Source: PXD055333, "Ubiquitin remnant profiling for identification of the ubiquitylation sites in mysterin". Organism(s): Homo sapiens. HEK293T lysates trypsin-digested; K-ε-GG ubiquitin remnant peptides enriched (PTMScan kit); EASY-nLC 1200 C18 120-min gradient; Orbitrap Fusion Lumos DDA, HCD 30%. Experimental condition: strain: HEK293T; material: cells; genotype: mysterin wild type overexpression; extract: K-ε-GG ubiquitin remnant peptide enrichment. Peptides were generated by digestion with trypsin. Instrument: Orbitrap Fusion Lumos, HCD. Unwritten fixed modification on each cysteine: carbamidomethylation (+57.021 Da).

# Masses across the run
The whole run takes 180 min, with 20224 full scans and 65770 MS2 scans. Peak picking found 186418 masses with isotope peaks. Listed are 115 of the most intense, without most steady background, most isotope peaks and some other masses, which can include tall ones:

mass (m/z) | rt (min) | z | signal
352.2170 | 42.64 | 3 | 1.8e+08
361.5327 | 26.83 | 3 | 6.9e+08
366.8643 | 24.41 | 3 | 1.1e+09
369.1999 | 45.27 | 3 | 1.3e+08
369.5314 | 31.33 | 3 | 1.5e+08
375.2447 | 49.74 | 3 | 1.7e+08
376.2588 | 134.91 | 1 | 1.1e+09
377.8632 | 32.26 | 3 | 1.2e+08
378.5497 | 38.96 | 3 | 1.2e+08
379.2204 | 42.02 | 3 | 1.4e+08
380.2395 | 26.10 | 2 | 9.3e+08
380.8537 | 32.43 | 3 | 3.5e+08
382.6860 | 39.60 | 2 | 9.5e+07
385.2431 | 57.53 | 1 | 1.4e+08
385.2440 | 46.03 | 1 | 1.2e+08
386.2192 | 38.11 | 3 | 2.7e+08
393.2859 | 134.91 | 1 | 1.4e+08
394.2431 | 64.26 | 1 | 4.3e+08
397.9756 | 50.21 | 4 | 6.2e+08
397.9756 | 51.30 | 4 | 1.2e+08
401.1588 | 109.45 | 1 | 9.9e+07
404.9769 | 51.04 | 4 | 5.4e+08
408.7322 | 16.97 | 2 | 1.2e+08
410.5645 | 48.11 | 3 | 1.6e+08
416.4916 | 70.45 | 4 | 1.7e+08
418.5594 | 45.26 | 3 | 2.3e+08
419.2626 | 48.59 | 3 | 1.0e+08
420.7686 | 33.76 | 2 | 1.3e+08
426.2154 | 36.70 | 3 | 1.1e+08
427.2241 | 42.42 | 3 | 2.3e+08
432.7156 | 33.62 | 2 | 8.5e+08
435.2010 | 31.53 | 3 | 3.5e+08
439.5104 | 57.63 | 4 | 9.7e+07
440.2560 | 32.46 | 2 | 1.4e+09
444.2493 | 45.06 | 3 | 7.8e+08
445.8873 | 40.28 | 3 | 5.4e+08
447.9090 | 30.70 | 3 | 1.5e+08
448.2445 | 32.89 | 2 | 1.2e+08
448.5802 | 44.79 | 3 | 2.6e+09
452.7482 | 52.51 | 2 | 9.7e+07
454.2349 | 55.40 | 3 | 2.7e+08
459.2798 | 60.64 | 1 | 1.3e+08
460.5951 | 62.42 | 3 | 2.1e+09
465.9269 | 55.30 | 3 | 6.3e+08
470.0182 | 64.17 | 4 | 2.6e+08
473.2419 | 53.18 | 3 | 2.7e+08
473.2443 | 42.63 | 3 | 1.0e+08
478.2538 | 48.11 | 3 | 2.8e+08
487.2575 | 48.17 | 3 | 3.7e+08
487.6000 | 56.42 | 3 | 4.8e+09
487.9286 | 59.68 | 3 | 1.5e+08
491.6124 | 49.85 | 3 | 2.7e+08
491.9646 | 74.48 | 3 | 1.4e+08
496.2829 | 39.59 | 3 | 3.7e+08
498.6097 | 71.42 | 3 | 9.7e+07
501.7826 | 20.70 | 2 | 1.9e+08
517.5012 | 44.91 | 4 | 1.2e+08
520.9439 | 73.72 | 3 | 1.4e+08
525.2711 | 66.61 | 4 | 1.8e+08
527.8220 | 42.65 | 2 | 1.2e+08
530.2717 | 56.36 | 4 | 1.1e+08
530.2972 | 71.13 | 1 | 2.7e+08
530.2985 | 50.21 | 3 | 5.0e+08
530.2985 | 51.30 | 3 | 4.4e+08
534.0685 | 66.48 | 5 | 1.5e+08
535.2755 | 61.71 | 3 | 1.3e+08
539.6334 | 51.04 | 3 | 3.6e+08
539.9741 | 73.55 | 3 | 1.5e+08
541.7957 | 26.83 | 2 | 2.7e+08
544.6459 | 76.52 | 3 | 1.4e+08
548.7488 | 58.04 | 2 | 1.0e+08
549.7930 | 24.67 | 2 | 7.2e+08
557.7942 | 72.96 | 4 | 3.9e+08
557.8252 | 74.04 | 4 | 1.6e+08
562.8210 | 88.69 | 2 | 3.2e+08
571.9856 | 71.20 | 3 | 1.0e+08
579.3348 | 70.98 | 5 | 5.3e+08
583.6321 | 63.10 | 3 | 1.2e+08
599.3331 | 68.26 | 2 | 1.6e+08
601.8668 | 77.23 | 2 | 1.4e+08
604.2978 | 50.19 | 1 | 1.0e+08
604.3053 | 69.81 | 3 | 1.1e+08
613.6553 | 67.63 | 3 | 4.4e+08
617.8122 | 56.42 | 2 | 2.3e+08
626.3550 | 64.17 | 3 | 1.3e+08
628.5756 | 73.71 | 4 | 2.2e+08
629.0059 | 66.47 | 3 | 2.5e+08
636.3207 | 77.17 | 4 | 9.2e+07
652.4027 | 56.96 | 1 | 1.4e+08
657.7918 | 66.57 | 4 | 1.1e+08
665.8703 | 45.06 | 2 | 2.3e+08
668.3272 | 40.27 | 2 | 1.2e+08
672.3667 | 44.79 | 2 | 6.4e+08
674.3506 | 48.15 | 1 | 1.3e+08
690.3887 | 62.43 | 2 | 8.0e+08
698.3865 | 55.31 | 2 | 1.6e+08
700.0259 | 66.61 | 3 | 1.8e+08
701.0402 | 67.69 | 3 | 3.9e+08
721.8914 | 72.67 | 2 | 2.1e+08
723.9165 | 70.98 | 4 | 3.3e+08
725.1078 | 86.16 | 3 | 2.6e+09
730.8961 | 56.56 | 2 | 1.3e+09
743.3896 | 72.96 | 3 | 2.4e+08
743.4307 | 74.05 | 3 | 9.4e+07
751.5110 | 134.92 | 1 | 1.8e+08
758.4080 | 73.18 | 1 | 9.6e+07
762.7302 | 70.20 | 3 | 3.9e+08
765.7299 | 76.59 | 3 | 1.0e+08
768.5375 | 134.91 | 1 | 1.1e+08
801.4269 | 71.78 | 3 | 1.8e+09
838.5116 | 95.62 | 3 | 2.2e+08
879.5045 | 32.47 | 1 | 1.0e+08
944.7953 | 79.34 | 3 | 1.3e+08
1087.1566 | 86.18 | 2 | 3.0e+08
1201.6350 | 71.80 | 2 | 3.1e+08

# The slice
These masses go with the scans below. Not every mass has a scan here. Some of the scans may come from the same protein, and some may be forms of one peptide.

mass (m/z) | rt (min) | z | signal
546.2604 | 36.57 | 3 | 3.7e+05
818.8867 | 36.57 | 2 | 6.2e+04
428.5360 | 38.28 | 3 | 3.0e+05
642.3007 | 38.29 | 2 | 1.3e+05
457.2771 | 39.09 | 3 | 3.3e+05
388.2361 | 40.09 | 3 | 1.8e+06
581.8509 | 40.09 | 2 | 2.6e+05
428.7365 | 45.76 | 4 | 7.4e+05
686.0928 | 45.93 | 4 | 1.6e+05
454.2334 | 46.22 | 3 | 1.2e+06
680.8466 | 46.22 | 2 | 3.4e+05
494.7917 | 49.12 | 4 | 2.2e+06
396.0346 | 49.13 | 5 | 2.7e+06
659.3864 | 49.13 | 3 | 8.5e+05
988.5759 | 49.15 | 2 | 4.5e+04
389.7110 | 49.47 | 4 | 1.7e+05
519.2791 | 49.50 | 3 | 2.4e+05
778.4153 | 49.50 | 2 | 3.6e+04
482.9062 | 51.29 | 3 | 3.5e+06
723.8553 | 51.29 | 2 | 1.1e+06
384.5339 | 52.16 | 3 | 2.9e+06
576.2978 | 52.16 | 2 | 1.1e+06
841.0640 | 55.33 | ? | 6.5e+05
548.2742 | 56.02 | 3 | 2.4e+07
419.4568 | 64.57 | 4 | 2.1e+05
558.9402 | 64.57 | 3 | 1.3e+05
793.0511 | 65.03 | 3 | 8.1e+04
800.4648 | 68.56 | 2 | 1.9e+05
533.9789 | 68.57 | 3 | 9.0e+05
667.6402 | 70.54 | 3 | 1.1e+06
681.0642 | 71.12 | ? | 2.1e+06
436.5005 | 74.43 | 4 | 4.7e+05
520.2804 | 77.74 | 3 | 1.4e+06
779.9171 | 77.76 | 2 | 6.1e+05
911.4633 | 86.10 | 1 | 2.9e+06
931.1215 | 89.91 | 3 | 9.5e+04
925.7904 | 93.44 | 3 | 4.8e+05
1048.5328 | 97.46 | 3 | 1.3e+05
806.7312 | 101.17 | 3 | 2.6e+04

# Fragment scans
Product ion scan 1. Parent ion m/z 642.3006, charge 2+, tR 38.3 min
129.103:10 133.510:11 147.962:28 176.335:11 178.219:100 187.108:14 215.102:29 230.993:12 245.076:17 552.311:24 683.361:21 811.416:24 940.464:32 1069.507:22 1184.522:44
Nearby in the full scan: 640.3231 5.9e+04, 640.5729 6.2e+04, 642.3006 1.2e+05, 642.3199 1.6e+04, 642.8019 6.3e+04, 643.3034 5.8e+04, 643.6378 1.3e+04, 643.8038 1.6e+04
Leading candidate: VDEEQMK(gg)YK
Confidence in the match: 0.90
Competing matches: VDEEQMKYK(gg) (0.10)
Positional isomers that this scan does not fully resolve.
Fragment matches (first sequence): y1-H2O 129.103, a2 187.108, b2 215.102, internal DE 245.076, y3 552.311, y4 683.361, y5 811.416, y6 940.464, y7 1069.507, y8 1184.522

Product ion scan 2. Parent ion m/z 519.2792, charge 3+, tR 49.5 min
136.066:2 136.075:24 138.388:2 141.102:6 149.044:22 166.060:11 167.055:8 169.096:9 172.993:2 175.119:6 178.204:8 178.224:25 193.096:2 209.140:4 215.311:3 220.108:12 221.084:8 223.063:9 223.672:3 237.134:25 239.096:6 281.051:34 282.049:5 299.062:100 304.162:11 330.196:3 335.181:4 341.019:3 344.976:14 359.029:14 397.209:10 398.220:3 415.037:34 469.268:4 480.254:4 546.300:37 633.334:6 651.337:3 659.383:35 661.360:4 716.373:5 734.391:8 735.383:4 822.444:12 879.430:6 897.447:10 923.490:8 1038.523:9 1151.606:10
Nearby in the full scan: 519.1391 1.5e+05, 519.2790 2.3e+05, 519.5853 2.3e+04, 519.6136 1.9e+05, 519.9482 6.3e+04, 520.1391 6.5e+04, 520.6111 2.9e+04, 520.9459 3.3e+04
Leading candidate: VHPALDTYIK(gg)ER
Confidence in the match: 0.99
Competing matches: none
Fragment matches: imm Y 136.075, y1 175.119, a2 209.140, b2 237.134, y2 304.162, y4++ 330.196, internal PALD 397.209, y3 546.300, b6 633.334, y10-H2O++ 651.337, y4 659.383, b7-H2O 716.373, b7 734.391, y5 822.444, b8-H2O 879.430, b8 897.447, y6 923.490, y7 1038.523, y8 1151.606

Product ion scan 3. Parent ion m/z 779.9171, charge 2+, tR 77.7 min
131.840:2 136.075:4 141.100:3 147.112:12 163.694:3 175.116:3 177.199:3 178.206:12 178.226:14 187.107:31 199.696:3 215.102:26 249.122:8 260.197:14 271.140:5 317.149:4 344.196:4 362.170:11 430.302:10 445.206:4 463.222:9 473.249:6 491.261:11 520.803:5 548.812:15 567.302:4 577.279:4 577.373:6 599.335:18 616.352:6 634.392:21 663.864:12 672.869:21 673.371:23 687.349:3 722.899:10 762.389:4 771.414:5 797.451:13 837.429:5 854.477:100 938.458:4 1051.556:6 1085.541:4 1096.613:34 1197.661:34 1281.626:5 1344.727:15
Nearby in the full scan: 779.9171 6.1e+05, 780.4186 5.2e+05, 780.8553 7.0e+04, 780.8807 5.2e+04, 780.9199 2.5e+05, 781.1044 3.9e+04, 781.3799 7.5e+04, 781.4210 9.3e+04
Leading candidate: DVFTK(gg)GYGFGLIK
Confidence in the match: 0.99
Competing matches: none
Fragment matches: imm Y 136.075, y1 147.112, a2 187.107, b2 215.102, internal FT 249.122, y2 260.197, b3 362.170, y4 430.302, b4-H2O 445.206, b4 463.222, internal FTK(gg)-H2O 473.249, internal FTK(gg) 491.261, y9++ 548.812, y5 577.373, y10++ 599.335, y6 634.392, y11-H2O++ 663.864, y11++ 672.869, y11++ isotope 673.371, b5-H2O 687.349, y7 797.451, y8 854.477, y9 1096.613, y10 1197.661, b11-H2O 1281.626, y11 1344.727

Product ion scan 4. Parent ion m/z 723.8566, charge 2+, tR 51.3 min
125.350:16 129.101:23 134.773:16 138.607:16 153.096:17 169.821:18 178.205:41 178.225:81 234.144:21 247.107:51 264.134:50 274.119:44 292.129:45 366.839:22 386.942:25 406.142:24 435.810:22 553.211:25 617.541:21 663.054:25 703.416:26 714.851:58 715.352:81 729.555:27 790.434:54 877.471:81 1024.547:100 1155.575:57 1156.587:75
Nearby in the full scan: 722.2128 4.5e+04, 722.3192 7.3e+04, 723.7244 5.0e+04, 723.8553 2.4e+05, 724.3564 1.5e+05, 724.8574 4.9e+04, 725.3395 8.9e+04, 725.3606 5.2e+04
Leading candidate: QYMFSSLK(gg)NSK
Confidence in the match: 0.98
Competing matches: none
Fragment matches: y1-H2O 129.101, y2 234.144, a2 264.134, b2-H2O 274.119, b2 292.129, b3-NH3 406.142, b4-NH3 553.211, y5 703.416, prec-H2O++ 714.851, prec-NH3++ 715.352, y6 790.434, y7 877.471, y8 1024.547, y9 1155.575, y9 isotope 1156.587

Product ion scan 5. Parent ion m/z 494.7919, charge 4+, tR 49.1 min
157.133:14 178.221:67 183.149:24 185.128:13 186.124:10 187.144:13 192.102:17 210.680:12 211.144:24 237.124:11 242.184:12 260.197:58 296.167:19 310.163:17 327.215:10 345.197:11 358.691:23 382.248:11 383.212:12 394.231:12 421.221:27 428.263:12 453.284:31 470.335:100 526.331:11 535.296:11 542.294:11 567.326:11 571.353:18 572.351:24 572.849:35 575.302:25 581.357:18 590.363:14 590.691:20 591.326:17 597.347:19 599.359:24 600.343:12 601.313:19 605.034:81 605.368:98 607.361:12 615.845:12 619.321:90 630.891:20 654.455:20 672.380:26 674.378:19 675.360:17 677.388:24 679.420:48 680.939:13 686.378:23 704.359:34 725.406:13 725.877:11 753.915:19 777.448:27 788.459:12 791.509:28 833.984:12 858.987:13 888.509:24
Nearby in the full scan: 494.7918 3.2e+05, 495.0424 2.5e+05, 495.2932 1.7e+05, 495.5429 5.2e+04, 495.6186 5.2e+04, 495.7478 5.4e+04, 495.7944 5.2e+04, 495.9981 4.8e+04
Leading candidate: YTRPTPVQK(gg)HAIPIIK
Confidence in the match: 0.99
Competing matches: none
Fragment matches: internal AI-CO 157.133, internal IP-CO 183.149, internal AI 185.128, y3++ 187.144, internal IP 211.144, a2 237.124, y2 260.197, b5++ 310.163, b6++ 358.691, b3 421.221, y11+++ 453.284, y4 470.335, b13+++ 535.296, internal PVQK(gg) 567.326, y14+++ 571.353, y9-NH3++ 572.849, y9++ 581.357, a5 591.326, b5-H2O 601.313, y15+++ 605.034, y15+++ isotope 605.368, b5 619.321, y10++ 630.891, y6 654.455, y11++ 679.420, b12++ 753.915, y7 791.509, b14++ 858.987

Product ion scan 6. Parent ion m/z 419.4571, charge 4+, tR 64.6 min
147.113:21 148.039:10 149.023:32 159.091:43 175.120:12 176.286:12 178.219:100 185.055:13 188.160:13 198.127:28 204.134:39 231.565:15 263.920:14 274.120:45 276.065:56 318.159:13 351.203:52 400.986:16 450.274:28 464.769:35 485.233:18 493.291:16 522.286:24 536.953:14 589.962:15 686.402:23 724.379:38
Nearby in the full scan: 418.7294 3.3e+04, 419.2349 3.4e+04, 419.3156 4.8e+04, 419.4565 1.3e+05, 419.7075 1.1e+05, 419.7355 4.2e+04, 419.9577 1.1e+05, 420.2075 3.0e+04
Leading candidate: CDWLDGK(gg)HVVFGK
Confidence in the match: 0.99
Competing matches: none
Fragment matches: y1 147.113, imm W 159.091, y2 204.134, b2 276.065, y3 351.203, y4 450.274, y7++ 464.769, y8++ 493.291, y6 686.402

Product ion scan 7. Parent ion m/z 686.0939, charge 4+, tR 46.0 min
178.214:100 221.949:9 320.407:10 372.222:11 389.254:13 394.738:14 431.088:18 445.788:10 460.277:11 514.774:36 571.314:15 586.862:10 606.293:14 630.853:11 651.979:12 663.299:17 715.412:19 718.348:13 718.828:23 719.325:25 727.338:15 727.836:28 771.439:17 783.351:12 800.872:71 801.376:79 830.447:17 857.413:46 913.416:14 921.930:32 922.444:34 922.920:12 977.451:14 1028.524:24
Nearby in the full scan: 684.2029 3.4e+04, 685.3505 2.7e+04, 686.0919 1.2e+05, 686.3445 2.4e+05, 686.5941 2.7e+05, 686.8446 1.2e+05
Leading candidate: KKDQVTAQEIFQDNHEDGPTAKK(gg)
Confidence in the match: 0.55
Competing matches: KKDQVTAQEIFQDNHEDGPTAK(gg)K (0.35)
Positional isomers that this scan does not fully resolve.
Fragment matches (first sequence): b3 372.222, y2 389.254, b9++ 514.774, b10++ 571.314, y11++ 663.299, y6 715.412, y12-NH3++ 718.828, y12-NH3++ isotope 719.325, y12++ 727.338, b7 771.439, y13++ 800.872, y13++ isotope 801.376, y7 830.447, y14++ 857.413, y15-NH3++ 913.416, y15++ 921.930, y16-NH3++ 977.451, b9 1028.524

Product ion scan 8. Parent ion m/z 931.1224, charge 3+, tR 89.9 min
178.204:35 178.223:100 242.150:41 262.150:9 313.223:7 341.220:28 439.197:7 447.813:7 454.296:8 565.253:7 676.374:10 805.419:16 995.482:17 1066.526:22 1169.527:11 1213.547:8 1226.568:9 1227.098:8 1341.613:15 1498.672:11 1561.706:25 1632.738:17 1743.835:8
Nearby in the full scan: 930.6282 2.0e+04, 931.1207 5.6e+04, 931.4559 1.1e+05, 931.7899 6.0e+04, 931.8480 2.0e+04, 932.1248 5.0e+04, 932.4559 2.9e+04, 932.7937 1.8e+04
Leading candidate: GALVLGYEGWLAGYQM(ox)NFETAK(gg)SR
Confidence in the match: 0.90
Competing matches: none
Fragment matches: b3 242.150, y2 262.150, a4 313.223, b4 341.220, b5 454.296, y5 676.374, y6 805.419, y8 1066.526, y19++ 1169.527, y9 1213.547, y10 1341.613, y12 1561.706, y13 1632.738

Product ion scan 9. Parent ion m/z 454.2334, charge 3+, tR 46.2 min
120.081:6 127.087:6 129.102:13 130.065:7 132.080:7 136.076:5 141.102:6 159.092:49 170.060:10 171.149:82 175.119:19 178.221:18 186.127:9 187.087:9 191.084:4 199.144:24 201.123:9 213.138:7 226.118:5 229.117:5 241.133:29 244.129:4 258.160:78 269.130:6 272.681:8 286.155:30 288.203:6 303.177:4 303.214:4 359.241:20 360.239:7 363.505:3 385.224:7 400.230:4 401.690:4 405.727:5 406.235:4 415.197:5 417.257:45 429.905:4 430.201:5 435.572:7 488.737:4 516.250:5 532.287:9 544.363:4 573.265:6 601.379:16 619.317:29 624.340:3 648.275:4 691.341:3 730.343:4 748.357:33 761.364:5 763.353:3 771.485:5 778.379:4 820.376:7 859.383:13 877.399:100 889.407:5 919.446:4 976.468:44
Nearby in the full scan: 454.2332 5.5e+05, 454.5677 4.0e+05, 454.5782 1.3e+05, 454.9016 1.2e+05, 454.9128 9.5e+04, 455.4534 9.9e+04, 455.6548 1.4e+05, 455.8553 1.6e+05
Leading candidate: VVWVEESDK(gg)R
Confidence in the match: 0.99
Competing matches: none
Fragment matches: imm W 159.092, a2 171.149, y1 175.119, b2 199.144, internal VE-CO 201.123, internal VE 229.117, internal VW-CO 258.160, internal VW 286.155, b3 385.224, y2-NH3 400.230, internal WVE 415.197, y2 417.257, y6-H2O++ 430.201, y7++ 488.737, y3 532.287, y8-NH3++ 573.265, y4 619.317, y5-H2O 730.343, y5 748.357, y6-H2O 859.383, y6 877.399, y7 976.468

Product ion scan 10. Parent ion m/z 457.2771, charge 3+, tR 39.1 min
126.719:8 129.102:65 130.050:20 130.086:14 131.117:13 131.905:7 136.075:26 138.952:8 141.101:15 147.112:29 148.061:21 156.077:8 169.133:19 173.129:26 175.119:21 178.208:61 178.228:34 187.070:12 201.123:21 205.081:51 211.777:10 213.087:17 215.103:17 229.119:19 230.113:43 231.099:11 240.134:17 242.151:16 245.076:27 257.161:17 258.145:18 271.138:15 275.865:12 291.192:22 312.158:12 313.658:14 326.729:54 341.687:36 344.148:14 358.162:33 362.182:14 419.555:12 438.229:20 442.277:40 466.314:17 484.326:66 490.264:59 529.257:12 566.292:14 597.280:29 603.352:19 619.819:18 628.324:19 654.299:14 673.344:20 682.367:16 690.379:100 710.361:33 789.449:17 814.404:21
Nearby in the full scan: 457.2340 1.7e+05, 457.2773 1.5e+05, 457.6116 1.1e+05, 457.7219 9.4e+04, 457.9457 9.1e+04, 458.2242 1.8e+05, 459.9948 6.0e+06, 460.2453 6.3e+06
Leading candidate: K(gg)KLPVSLSQQK
Confidence in the match: 0.70
Competing matches: KK(gg)LPVSLSQQK (0.25)
Positional isomers that this scan does not fully resolve.
Fragment matches (first sequence): y1-H2O 129.102, y1-NH3 130.086, y1 147.112, y2-H2O 257.161, y2-NH3 258.145, b4++ 291.192, b3-H2O 466.314, b3 484.326, y4 490.264, y5 603.352, y6 690.379, y7 789.449

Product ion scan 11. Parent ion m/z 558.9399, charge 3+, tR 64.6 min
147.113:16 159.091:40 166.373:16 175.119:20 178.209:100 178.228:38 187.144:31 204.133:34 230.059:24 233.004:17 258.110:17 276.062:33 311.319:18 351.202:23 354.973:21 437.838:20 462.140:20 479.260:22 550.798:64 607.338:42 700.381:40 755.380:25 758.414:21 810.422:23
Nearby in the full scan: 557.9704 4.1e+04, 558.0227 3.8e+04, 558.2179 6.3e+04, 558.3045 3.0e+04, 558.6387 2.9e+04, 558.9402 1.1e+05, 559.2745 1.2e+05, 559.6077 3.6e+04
The same neutral mass as scan 6, at another charge and at about the same time. The peaks in common include scan 6's b2, y1, y2 and y3.
Leading candidate: CDWLDGK(gg)HVVFGK
Confidence in the match: 0.99
Competing matches: none
Fragment matches: y1 147.113, imm W 159.091, y2 204.133, b2 276.062, y3 351.202, b3 462.140, y9++ 550.798, y10++ 607.338, y11++ 700.381

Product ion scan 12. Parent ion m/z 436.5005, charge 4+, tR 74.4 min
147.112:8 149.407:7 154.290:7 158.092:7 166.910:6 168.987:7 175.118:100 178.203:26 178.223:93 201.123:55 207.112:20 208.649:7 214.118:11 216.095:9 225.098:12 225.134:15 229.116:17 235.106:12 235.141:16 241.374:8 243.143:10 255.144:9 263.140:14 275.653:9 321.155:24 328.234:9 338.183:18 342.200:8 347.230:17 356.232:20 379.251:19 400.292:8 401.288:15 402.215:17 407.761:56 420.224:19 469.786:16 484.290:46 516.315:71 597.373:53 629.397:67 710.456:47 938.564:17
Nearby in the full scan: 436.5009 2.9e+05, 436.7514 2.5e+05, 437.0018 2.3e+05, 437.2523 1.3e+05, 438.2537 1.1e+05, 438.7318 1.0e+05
Leading candidate: FSK(gg)SQLDIIIHSLK
Confidence in the match: 0.99
Competing matches: none
Fragment matches: y1 147.112, a2 207.112, b2 235.106, internal IHS 338.183, internal LDI 342.200, y3 347.230, y8++ 469.786, y4 484.290, y5 597.373, y6 710.456, y8 938.564

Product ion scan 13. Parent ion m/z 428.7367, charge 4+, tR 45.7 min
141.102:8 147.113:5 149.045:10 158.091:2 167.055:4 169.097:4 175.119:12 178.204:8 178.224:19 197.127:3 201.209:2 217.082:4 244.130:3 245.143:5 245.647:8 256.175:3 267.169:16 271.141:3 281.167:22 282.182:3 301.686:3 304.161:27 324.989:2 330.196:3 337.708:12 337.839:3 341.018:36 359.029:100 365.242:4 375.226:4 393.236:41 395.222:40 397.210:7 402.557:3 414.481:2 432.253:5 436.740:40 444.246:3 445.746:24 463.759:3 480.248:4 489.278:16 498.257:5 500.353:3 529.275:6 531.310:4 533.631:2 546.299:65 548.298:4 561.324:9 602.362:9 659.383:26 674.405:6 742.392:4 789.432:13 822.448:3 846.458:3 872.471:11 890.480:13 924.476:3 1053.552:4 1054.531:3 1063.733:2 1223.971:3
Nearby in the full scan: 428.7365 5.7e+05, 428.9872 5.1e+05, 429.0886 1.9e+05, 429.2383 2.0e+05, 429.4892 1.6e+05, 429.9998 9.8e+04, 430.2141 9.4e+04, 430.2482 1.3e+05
Relative to scan 2, this peptide measures about 156.10 Da heavier. The peaks in common include that scan's y1, y2, y3, y4, y4++ and y5. Shifted by that mass: that scan's b2 to 393.236 (b3 here), b6 to 789.432 (b7 here), b7 to 890.480 (b8 here), b8 to 1053.552 (b9 here).
Leading candidate: RVHPALDTYIK(gg)ER
Confidence in the match: 0.99
Competing matches: none
Fragment matches: internal PA-CO 141.102, y1-NH3 158.091, internal PA 169.097, y1 175.119, internal DT 217.082, b4++ 245.647, b2 256.175, b5++ 281.167, internal PAL 282.182, y2 304.161, y4++ 330.196, b6++ 337.708, a3 365.242, b3-H2O 375.226, b3 393.236, b7++ 395.222, internal PALD 397.210, b8-H2O++ 436.740, b8++ 445.746, internal PALDT 498.257, y3-NH3 529.275, y3 546.299, b5 561.324, y4 659.383, b6 674.405, b7 789.432, y5 822.448, b8-H2O 872.471, b8 890.480, b9 1053.552

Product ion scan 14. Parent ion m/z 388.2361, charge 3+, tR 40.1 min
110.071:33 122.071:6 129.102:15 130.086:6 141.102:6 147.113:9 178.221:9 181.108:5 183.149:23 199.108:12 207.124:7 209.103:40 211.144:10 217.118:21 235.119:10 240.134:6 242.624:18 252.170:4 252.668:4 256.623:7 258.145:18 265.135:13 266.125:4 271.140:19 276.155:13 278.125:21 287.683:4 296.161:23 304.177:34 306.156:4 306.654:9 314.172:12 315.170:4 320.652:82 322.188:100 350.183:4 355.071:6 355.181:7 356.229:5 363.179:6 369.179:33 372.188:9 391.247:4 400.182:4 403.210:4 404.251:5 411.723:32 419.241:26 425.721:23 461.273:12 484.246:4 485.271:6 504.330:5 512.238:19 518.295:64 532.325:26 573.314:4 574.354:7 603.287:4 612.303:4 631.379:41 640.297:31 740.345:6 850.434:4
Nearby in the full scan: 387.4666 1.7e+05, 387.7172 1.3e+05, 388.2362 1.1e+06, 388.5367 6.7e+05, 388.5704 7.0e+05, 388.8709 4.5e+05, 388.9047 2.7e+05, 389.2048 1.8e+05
Leading candidate: HAIPIIK(gg)EK
Confidence in the match: 0.99
Competing matches: none
Fragment matches: imm H 110.071, y1-H2O 129.102, y1-NH3 130.086, y1 147.113, a2 181.108, internal IP-CO 183.149, b2 209.103, internal IP 211.144, y2-H2O 258.145, y2 276.155, b3-H2O 304.177, b3 322.188, internal IK(gg) 356.229, internal K(gg)E 372.188, a4 391.247, b4 419.241, internal IK(gg)E 485.271, a5 504.330, y3 518.295, b5 532.325, y4 631.379

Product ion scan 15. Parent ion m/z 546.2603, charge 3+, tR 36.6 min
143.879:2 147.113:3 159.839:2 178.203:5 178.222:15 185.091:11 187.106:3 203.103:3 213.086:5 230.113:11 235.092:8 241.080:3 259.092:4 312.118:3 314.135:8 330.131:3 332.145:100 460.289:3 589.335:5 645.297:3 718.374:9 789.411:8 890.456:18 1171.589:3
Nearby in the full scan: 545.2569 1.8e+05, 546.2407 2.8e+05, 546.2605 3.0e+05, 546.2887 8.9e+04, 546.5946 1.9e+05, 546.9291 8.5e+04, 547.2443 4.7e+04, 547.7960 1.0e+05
Leading candidate: EEASGSSVTAEEAK(gg)K
Confidence in the match: 0.99
Competing matches: none
Fragment matches: y1 147.113, b2-H2O 241.080, b2 259.092, b3-H2O 312.118, b3 330.131, y3 460.289, y4 589.335, y5 718.374, y6 789.411, y7 890.456

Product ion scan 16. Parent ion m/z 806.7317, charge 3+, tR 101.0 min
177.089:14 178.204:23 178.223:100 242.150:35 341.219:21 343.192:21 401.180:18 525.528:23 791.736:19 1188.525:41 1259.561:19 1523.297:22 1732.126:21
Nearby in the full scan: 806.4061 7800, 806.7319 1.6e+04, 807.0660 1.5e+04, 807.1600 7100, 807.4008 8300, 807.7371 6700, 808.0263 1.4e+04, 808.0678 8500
Compared with scan 8, the neutral mass is about 373.17 Da lighter. Recurring here: that scan's b3 and b4. Shifted by that mass: scan 8's y12 to 1188.525 (y10 here), y13 to 1259.561 (y11 here).
Leading candidate: GALVLGYEGWLAGYQMNFETAK
Confidence in the match: 0.60
Competing matches: none
Fragment matches: b3 242.150, b4 341.219, y10 1188.525, y11 1259.561

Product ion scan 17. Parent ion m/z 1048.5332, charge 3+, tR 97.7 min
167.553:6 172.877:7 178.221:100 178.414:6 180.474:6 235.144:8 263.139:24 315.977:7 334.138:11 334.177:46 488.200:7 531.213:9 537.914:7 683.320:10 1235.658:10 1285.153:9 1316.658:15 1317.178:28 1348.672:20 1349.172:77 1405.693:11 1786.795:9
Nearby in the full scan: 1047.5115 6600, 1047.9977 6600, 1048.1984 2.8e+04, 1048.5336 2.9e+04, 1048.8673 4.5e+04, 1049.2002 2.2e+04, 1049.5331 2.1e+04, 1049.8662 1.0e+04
Leading candidate: no reliable match

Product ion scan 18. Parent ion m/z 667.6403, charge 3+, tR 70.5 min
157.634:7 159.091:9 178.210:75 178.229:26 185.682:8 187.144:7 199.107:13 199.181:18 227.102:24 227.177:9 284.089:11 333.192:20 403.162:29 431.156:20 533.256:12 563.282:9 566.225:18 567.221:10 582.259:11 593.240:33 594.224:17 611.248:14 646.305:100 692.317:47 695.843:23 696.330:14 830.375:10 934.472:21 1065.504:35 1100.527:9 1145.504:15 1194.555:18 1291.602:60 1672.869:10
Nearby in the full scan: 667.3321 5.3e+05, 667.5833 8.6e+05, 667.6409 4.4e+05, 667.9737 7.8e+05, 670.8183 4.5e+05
Leading candidate: QGDFYVPEMK(gg)ETEWK
Confidence in the match: 0.99
Competing matches: none
Fragment matches: imm W 159.091, internal PE-CO 199.107, internal PE 227.102, b3-NH3 284.089, y2 333.192, b4-NH3 431.156, y7++ 533.256, y4 563.282, b5-H2O 593.240, b5-NH3 594.224, b5 611.248, y9++ 646.305, y10++ 695.843, internal PEMK(gg)ET 830.375, y6 934.472, y7 1065.504, y8 1194.555, y9 1291.602

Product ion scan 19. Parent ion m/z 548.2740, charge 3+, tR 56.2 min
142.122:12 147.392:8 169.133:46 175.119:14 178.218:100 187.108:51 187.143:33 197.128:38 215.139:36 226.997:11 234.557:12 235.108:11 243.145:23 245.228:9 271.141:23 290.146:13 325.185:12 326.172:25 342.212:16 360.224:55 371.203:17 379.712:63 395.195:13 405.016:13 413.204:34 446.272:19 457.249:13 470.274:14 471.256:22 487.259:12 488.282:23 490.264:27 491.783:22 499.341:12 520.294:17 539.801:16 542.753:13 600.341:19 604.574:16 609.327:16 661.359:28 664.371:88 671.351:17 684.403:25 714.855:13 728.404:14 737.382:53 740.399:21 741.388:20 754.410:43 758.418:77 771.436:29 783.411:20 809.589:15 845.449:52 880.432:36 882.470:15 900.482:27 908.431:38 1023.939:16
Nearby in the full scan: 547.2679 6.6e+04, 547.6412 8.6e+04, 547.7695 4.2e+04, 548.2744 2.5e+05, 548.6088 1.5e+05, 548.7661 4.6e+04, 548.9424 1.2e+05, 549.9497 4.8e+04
Leading candidate: LTFDSSFSPNTGKK(gg)
Confidence in the match: 0.55
Competing matches: LTFDSSFSPNTGK(gg)K (0.35)
Positional isomers that this scan does not fully resolve.
Fragment matches (first sequence): a2 187.143, b2-H2O 197.128, b2 215.139, y1-H2O 243.145, y6-NH3++ 371.203, y6++ 379.712, y3 446.272, y5 661.359, y6-H2O 740.399, y6-NH3 741.388, y6 758.418, y7 845.449

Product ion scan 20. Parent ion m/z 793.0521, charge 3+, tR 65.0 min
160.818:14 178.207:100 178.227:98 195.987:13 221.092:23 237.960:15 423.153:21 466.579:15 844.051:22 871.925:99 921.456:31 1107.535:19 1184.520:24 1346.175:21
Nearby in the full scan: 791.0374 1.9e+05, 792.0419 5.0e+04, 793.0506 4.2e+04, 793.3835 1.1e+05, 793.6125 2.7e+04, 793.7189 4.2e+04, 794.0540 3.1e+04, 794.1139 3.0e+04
Leading candidate: YGSDIVPFSKVDEEQMK(gg)YK
Confidence in the match: 0.80
Competing matches: YGSDIVPFSKVDEEQMKYK(gg) (0.05)
Positional isomers that this scan does not fully resolve.
Fragment matches (first sequence): b2 221.092, b4 423.153, y13++ 871.925, y14++ 921.456, y18++ 1107.535, y8 1184.520

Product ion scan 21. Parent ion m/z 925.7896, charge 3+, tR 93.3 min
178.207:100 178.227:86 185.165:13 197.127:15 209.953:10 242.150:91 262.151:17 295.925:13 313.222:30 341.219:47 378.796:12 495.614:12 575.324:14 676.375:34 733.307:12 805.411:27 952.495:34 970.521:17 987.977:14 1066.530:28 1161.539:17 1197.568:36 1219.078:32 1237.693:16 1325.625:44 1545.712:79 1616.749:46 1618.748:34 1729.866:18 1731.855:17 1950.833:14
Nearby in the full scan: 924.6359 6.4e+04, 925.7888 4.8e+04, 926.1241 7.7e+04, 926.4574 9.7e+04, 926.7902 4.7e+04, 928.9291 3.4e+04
Relative to scan 8, this peptide measures about 16.00 Da lighter. Recurring here: scan 8's b3, b4, y2, y5, y6 and y8. Shifted by that mass, divided by the ion's charge: that scan's y9 to 1197.568, y10 to 1325.625, y12 to 1545.712, y13 to 1616.749, y19++ to 1161.539.
Leading candidate: GALVLGYEGWLAGYQMNFETAK(gg)SR
Confidence in the match: 0.99
Competing matches: none
Fragment matches: b3 242.150, y2 262.151, a4 313.222, b4 341.219, y4 575.324, y5 676.375, y6 805.411, y7 952.495, y8 1066.530, y19++ 1161.539, y9 1197.568, y10 1325.625, y12 1545.712, y13 1616.749

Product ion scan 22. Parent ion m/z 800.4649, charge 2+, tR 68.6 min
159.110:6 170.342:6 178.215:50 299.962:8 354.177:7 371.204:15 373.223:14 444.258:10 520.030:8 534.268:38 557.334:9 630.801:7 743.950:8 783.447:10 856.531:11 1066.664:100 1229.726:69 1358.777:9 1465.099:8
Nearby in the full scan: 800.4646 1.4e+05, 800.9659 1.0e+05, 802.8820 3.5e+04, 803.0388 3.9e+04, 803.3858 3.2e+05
Leading candidate: K(gg)QYPISLVLAPTR
Confidence in the match: 0.99
Competing matches: none
Fragment matches: b2-NH3 354.177, b2 371.204, y3 373.223, y4 444.258, b3 534.268, y8 856.531, y10 1066.664, y11 1229.726

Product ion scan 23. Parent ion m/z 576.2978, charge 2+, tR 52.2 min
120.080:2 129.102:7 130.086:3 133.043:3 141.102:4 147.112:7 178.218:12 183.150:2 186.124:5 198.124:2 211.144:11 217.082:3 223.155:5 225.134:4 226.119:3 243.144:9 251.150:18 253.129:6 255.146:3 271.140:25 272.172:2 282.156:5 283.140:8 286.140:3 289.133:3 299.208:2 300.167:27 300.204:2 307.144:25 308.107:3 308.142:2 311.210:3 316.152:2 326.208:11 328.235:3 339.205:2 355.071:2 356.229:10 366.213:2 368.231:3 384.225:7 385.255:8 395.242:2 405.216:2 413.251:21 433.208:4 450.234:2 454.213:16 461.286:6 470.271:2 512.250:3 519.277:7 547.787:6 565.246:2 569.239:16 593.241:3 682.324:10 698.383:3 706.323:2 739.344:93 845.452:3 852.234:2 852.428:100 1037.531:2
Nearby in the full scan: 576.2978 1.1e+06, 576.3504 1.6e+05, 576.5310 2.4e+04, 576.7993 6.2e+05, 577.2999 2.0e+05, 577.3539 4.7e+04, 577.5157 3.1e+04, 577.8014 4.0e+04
Leading candidate: GK(gg)IGLDFCK
Confidence in the match: 0.99
Competing matches: none
Fragment matches: imm F 120.080, y1-H2O 129.102, y1-NH3 130.086, imm C(cam) 133.043, y1 147.112, a2 272.172, b2-H2O 282.156, b2-NH3 283.140, internal GLD 286.140, y2-H2O 289.133, b2 300.167, y2 307.144, internal FC 308.107, internal K(gg)I-CO 328.235, internal K(gg)I 356.229, a3 385.255, b3-H2O 395.242, b3 413.251, internal GLDF 433.208, y3 454.213, b4 470.271, y8++ 547.787, y4 569.239, y5 682.324, b6 698.383, y6 739.344, b7 845.452, y7 852.428

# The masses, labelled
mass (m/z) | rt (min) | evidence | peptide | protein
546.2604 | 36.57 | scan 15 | EEASGSSVTAEEAK(gg)K | XRCC5
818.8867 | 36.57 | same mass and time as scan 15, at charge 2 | EEASGSSVTAEEAK(gg)K | XRCC5
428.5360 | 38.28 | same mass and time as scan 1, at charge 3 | VDEEQMK(gg)YK (site uncertain) | XRCC5
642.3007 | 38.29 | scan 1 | VDEEQMK(gg)YK (site uncertain) | XRCC5
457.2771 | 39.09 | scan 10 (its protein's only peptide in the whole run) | K(gg)KLPVSLSQQK (site uncertain) | PEX16 (rests on one peptide)
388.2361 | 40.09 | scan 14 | HAIPIIK(gg)EK | DDX3X
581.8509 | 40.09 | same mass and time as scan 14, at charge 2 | HAIPIIK(gg)EK | DDX3X
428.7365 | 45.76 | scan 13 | RVHPALDTYIK(gg)ER | TEX264
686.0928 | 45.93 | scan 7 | KKDQVTAQEIFQDNHEDGPTAKK(gg) (site uncertain) | XRCC5
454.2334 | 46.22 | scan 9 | VVWVEESDK(gg)R | DDX3X
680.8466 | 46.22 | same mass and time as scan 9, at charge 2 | VVWVEESDK(gg)R | DDX3X
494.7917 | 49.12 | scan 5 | YTRPTPVQK(gg)HAIPIIK | DDX3X (or a close relative)
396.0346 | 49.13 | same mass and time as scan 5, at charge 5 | YTRPTPVQK(gg)HAIPIIK | DDX3X (or a close relative)
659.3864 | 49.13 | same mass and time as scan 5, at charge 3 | YTRPTPVQK(gg)HAIPIIK | DDX3X (or a close relative)
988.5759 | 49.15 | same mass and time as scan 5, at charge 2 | YTRPTPVQK(gg)HAIPIIK | DDX3X (or a close relative)
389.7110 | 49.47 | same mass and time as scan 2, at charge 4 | VHPALDTYIK(gg)ER | TEX264
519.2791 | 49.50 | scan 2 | VHPALDTYIK(gg)ER | TEX264
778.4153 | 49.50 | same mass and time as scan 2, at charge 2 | VHPALDTYIK(gg)ER | TEX264
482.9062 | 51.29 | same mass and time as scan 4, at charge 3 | QYMFSSLK(gg)NSK | XRCC5
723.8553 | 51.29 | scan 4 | QYMFSSLK(gg)NSK | XRCC5
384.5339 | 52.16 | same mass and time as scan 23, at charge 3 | GK(gg)IGLDFCK | DDX3X (or a close relative)
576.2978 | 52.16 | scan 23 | GK(gg)IGLDFCK | DDX3X (or a close relative)
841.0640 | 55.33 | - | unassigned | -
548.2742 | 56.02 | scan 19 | LTFDSSFSPNTGKK(gg) (site uncertain) | VDAC1
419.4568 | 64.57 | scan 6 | CDWLDGK(gg)HVVFGK | PPIH
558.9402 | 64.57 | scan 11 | CDWLDGK(gg)HVVFGK | PPIH
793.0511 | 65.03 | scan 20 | YGSDIVPFSKVDEEQMK(gg)YK (site uncertain) | XRCC5
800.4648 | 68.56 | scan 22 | K(gg)QYPISLVLAPTR | DDX3X (or a close relative)
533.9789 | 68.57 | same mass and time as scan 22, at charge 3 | K(gg)QYPISLVLAPTR | DDX3X (or a close relative)
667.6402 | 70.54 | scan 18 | QGDFYVPEMK(gg)ETEWK | TEX264
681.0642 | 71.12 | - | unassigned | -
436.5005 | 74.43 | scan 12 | FSK(gg)SQLDIIIHSLK | XRCC5
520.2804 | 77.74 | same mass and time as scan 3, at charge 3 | DVFTK(gg)GYGFGLIK | VDAC1
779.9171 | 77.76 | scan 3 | DVFTK(gg)GYGFGLIK | VDAC1
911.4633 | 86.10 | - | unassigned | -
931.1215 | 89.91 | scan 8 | GALVLGYEGWLAGYQM(ox)NFETAK(gg)SR | VDAC1
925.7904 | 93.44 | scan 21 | GALVLGYEGWLAGYQMNFETAK(gg)SR | VDAC1
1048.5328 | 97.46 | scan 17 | unassigned | -
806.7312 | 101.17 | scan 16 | GALVLGYEGWLAGYQMNFETAK (uncertain) | VDAC1, if the peptide is right

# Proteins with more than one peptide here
- Scans 1, 4, 7, 12, 15 and 20: 6 peptides of X-ray repair cross-complementing protein 5 (XRCC5, P13010). These scans cover residues 142-155, 316-334, 432-442, 544-566 and 689-703 of its 732 residues.
- Scans 2, 13 and 18: 3 peptides of Testis-expressed protein 264 (TEX264, Q9Y6I9). These scans cover residues 150-162 and 187-201 of its 313 residues.
- Scans 3, 8, 19 and 21: 3 peptides of Non-selective voltage-gated ion channel VDAC1 (VDAC1, P21796). These scans cover residues 16-28, 97-110 and 140-163 of its 283 residues. Scan 16 may belong here too.
- Scans 5, 9, 14, 22 and 23: 5 peptides of ATP-dependent RNA helicase DDX3X (DDX3X, O00571). These scans cover residues 200-217, 264-276, 334-342 and 419-428 of its 662 residues. 3 of the peptides could also come from a close relative.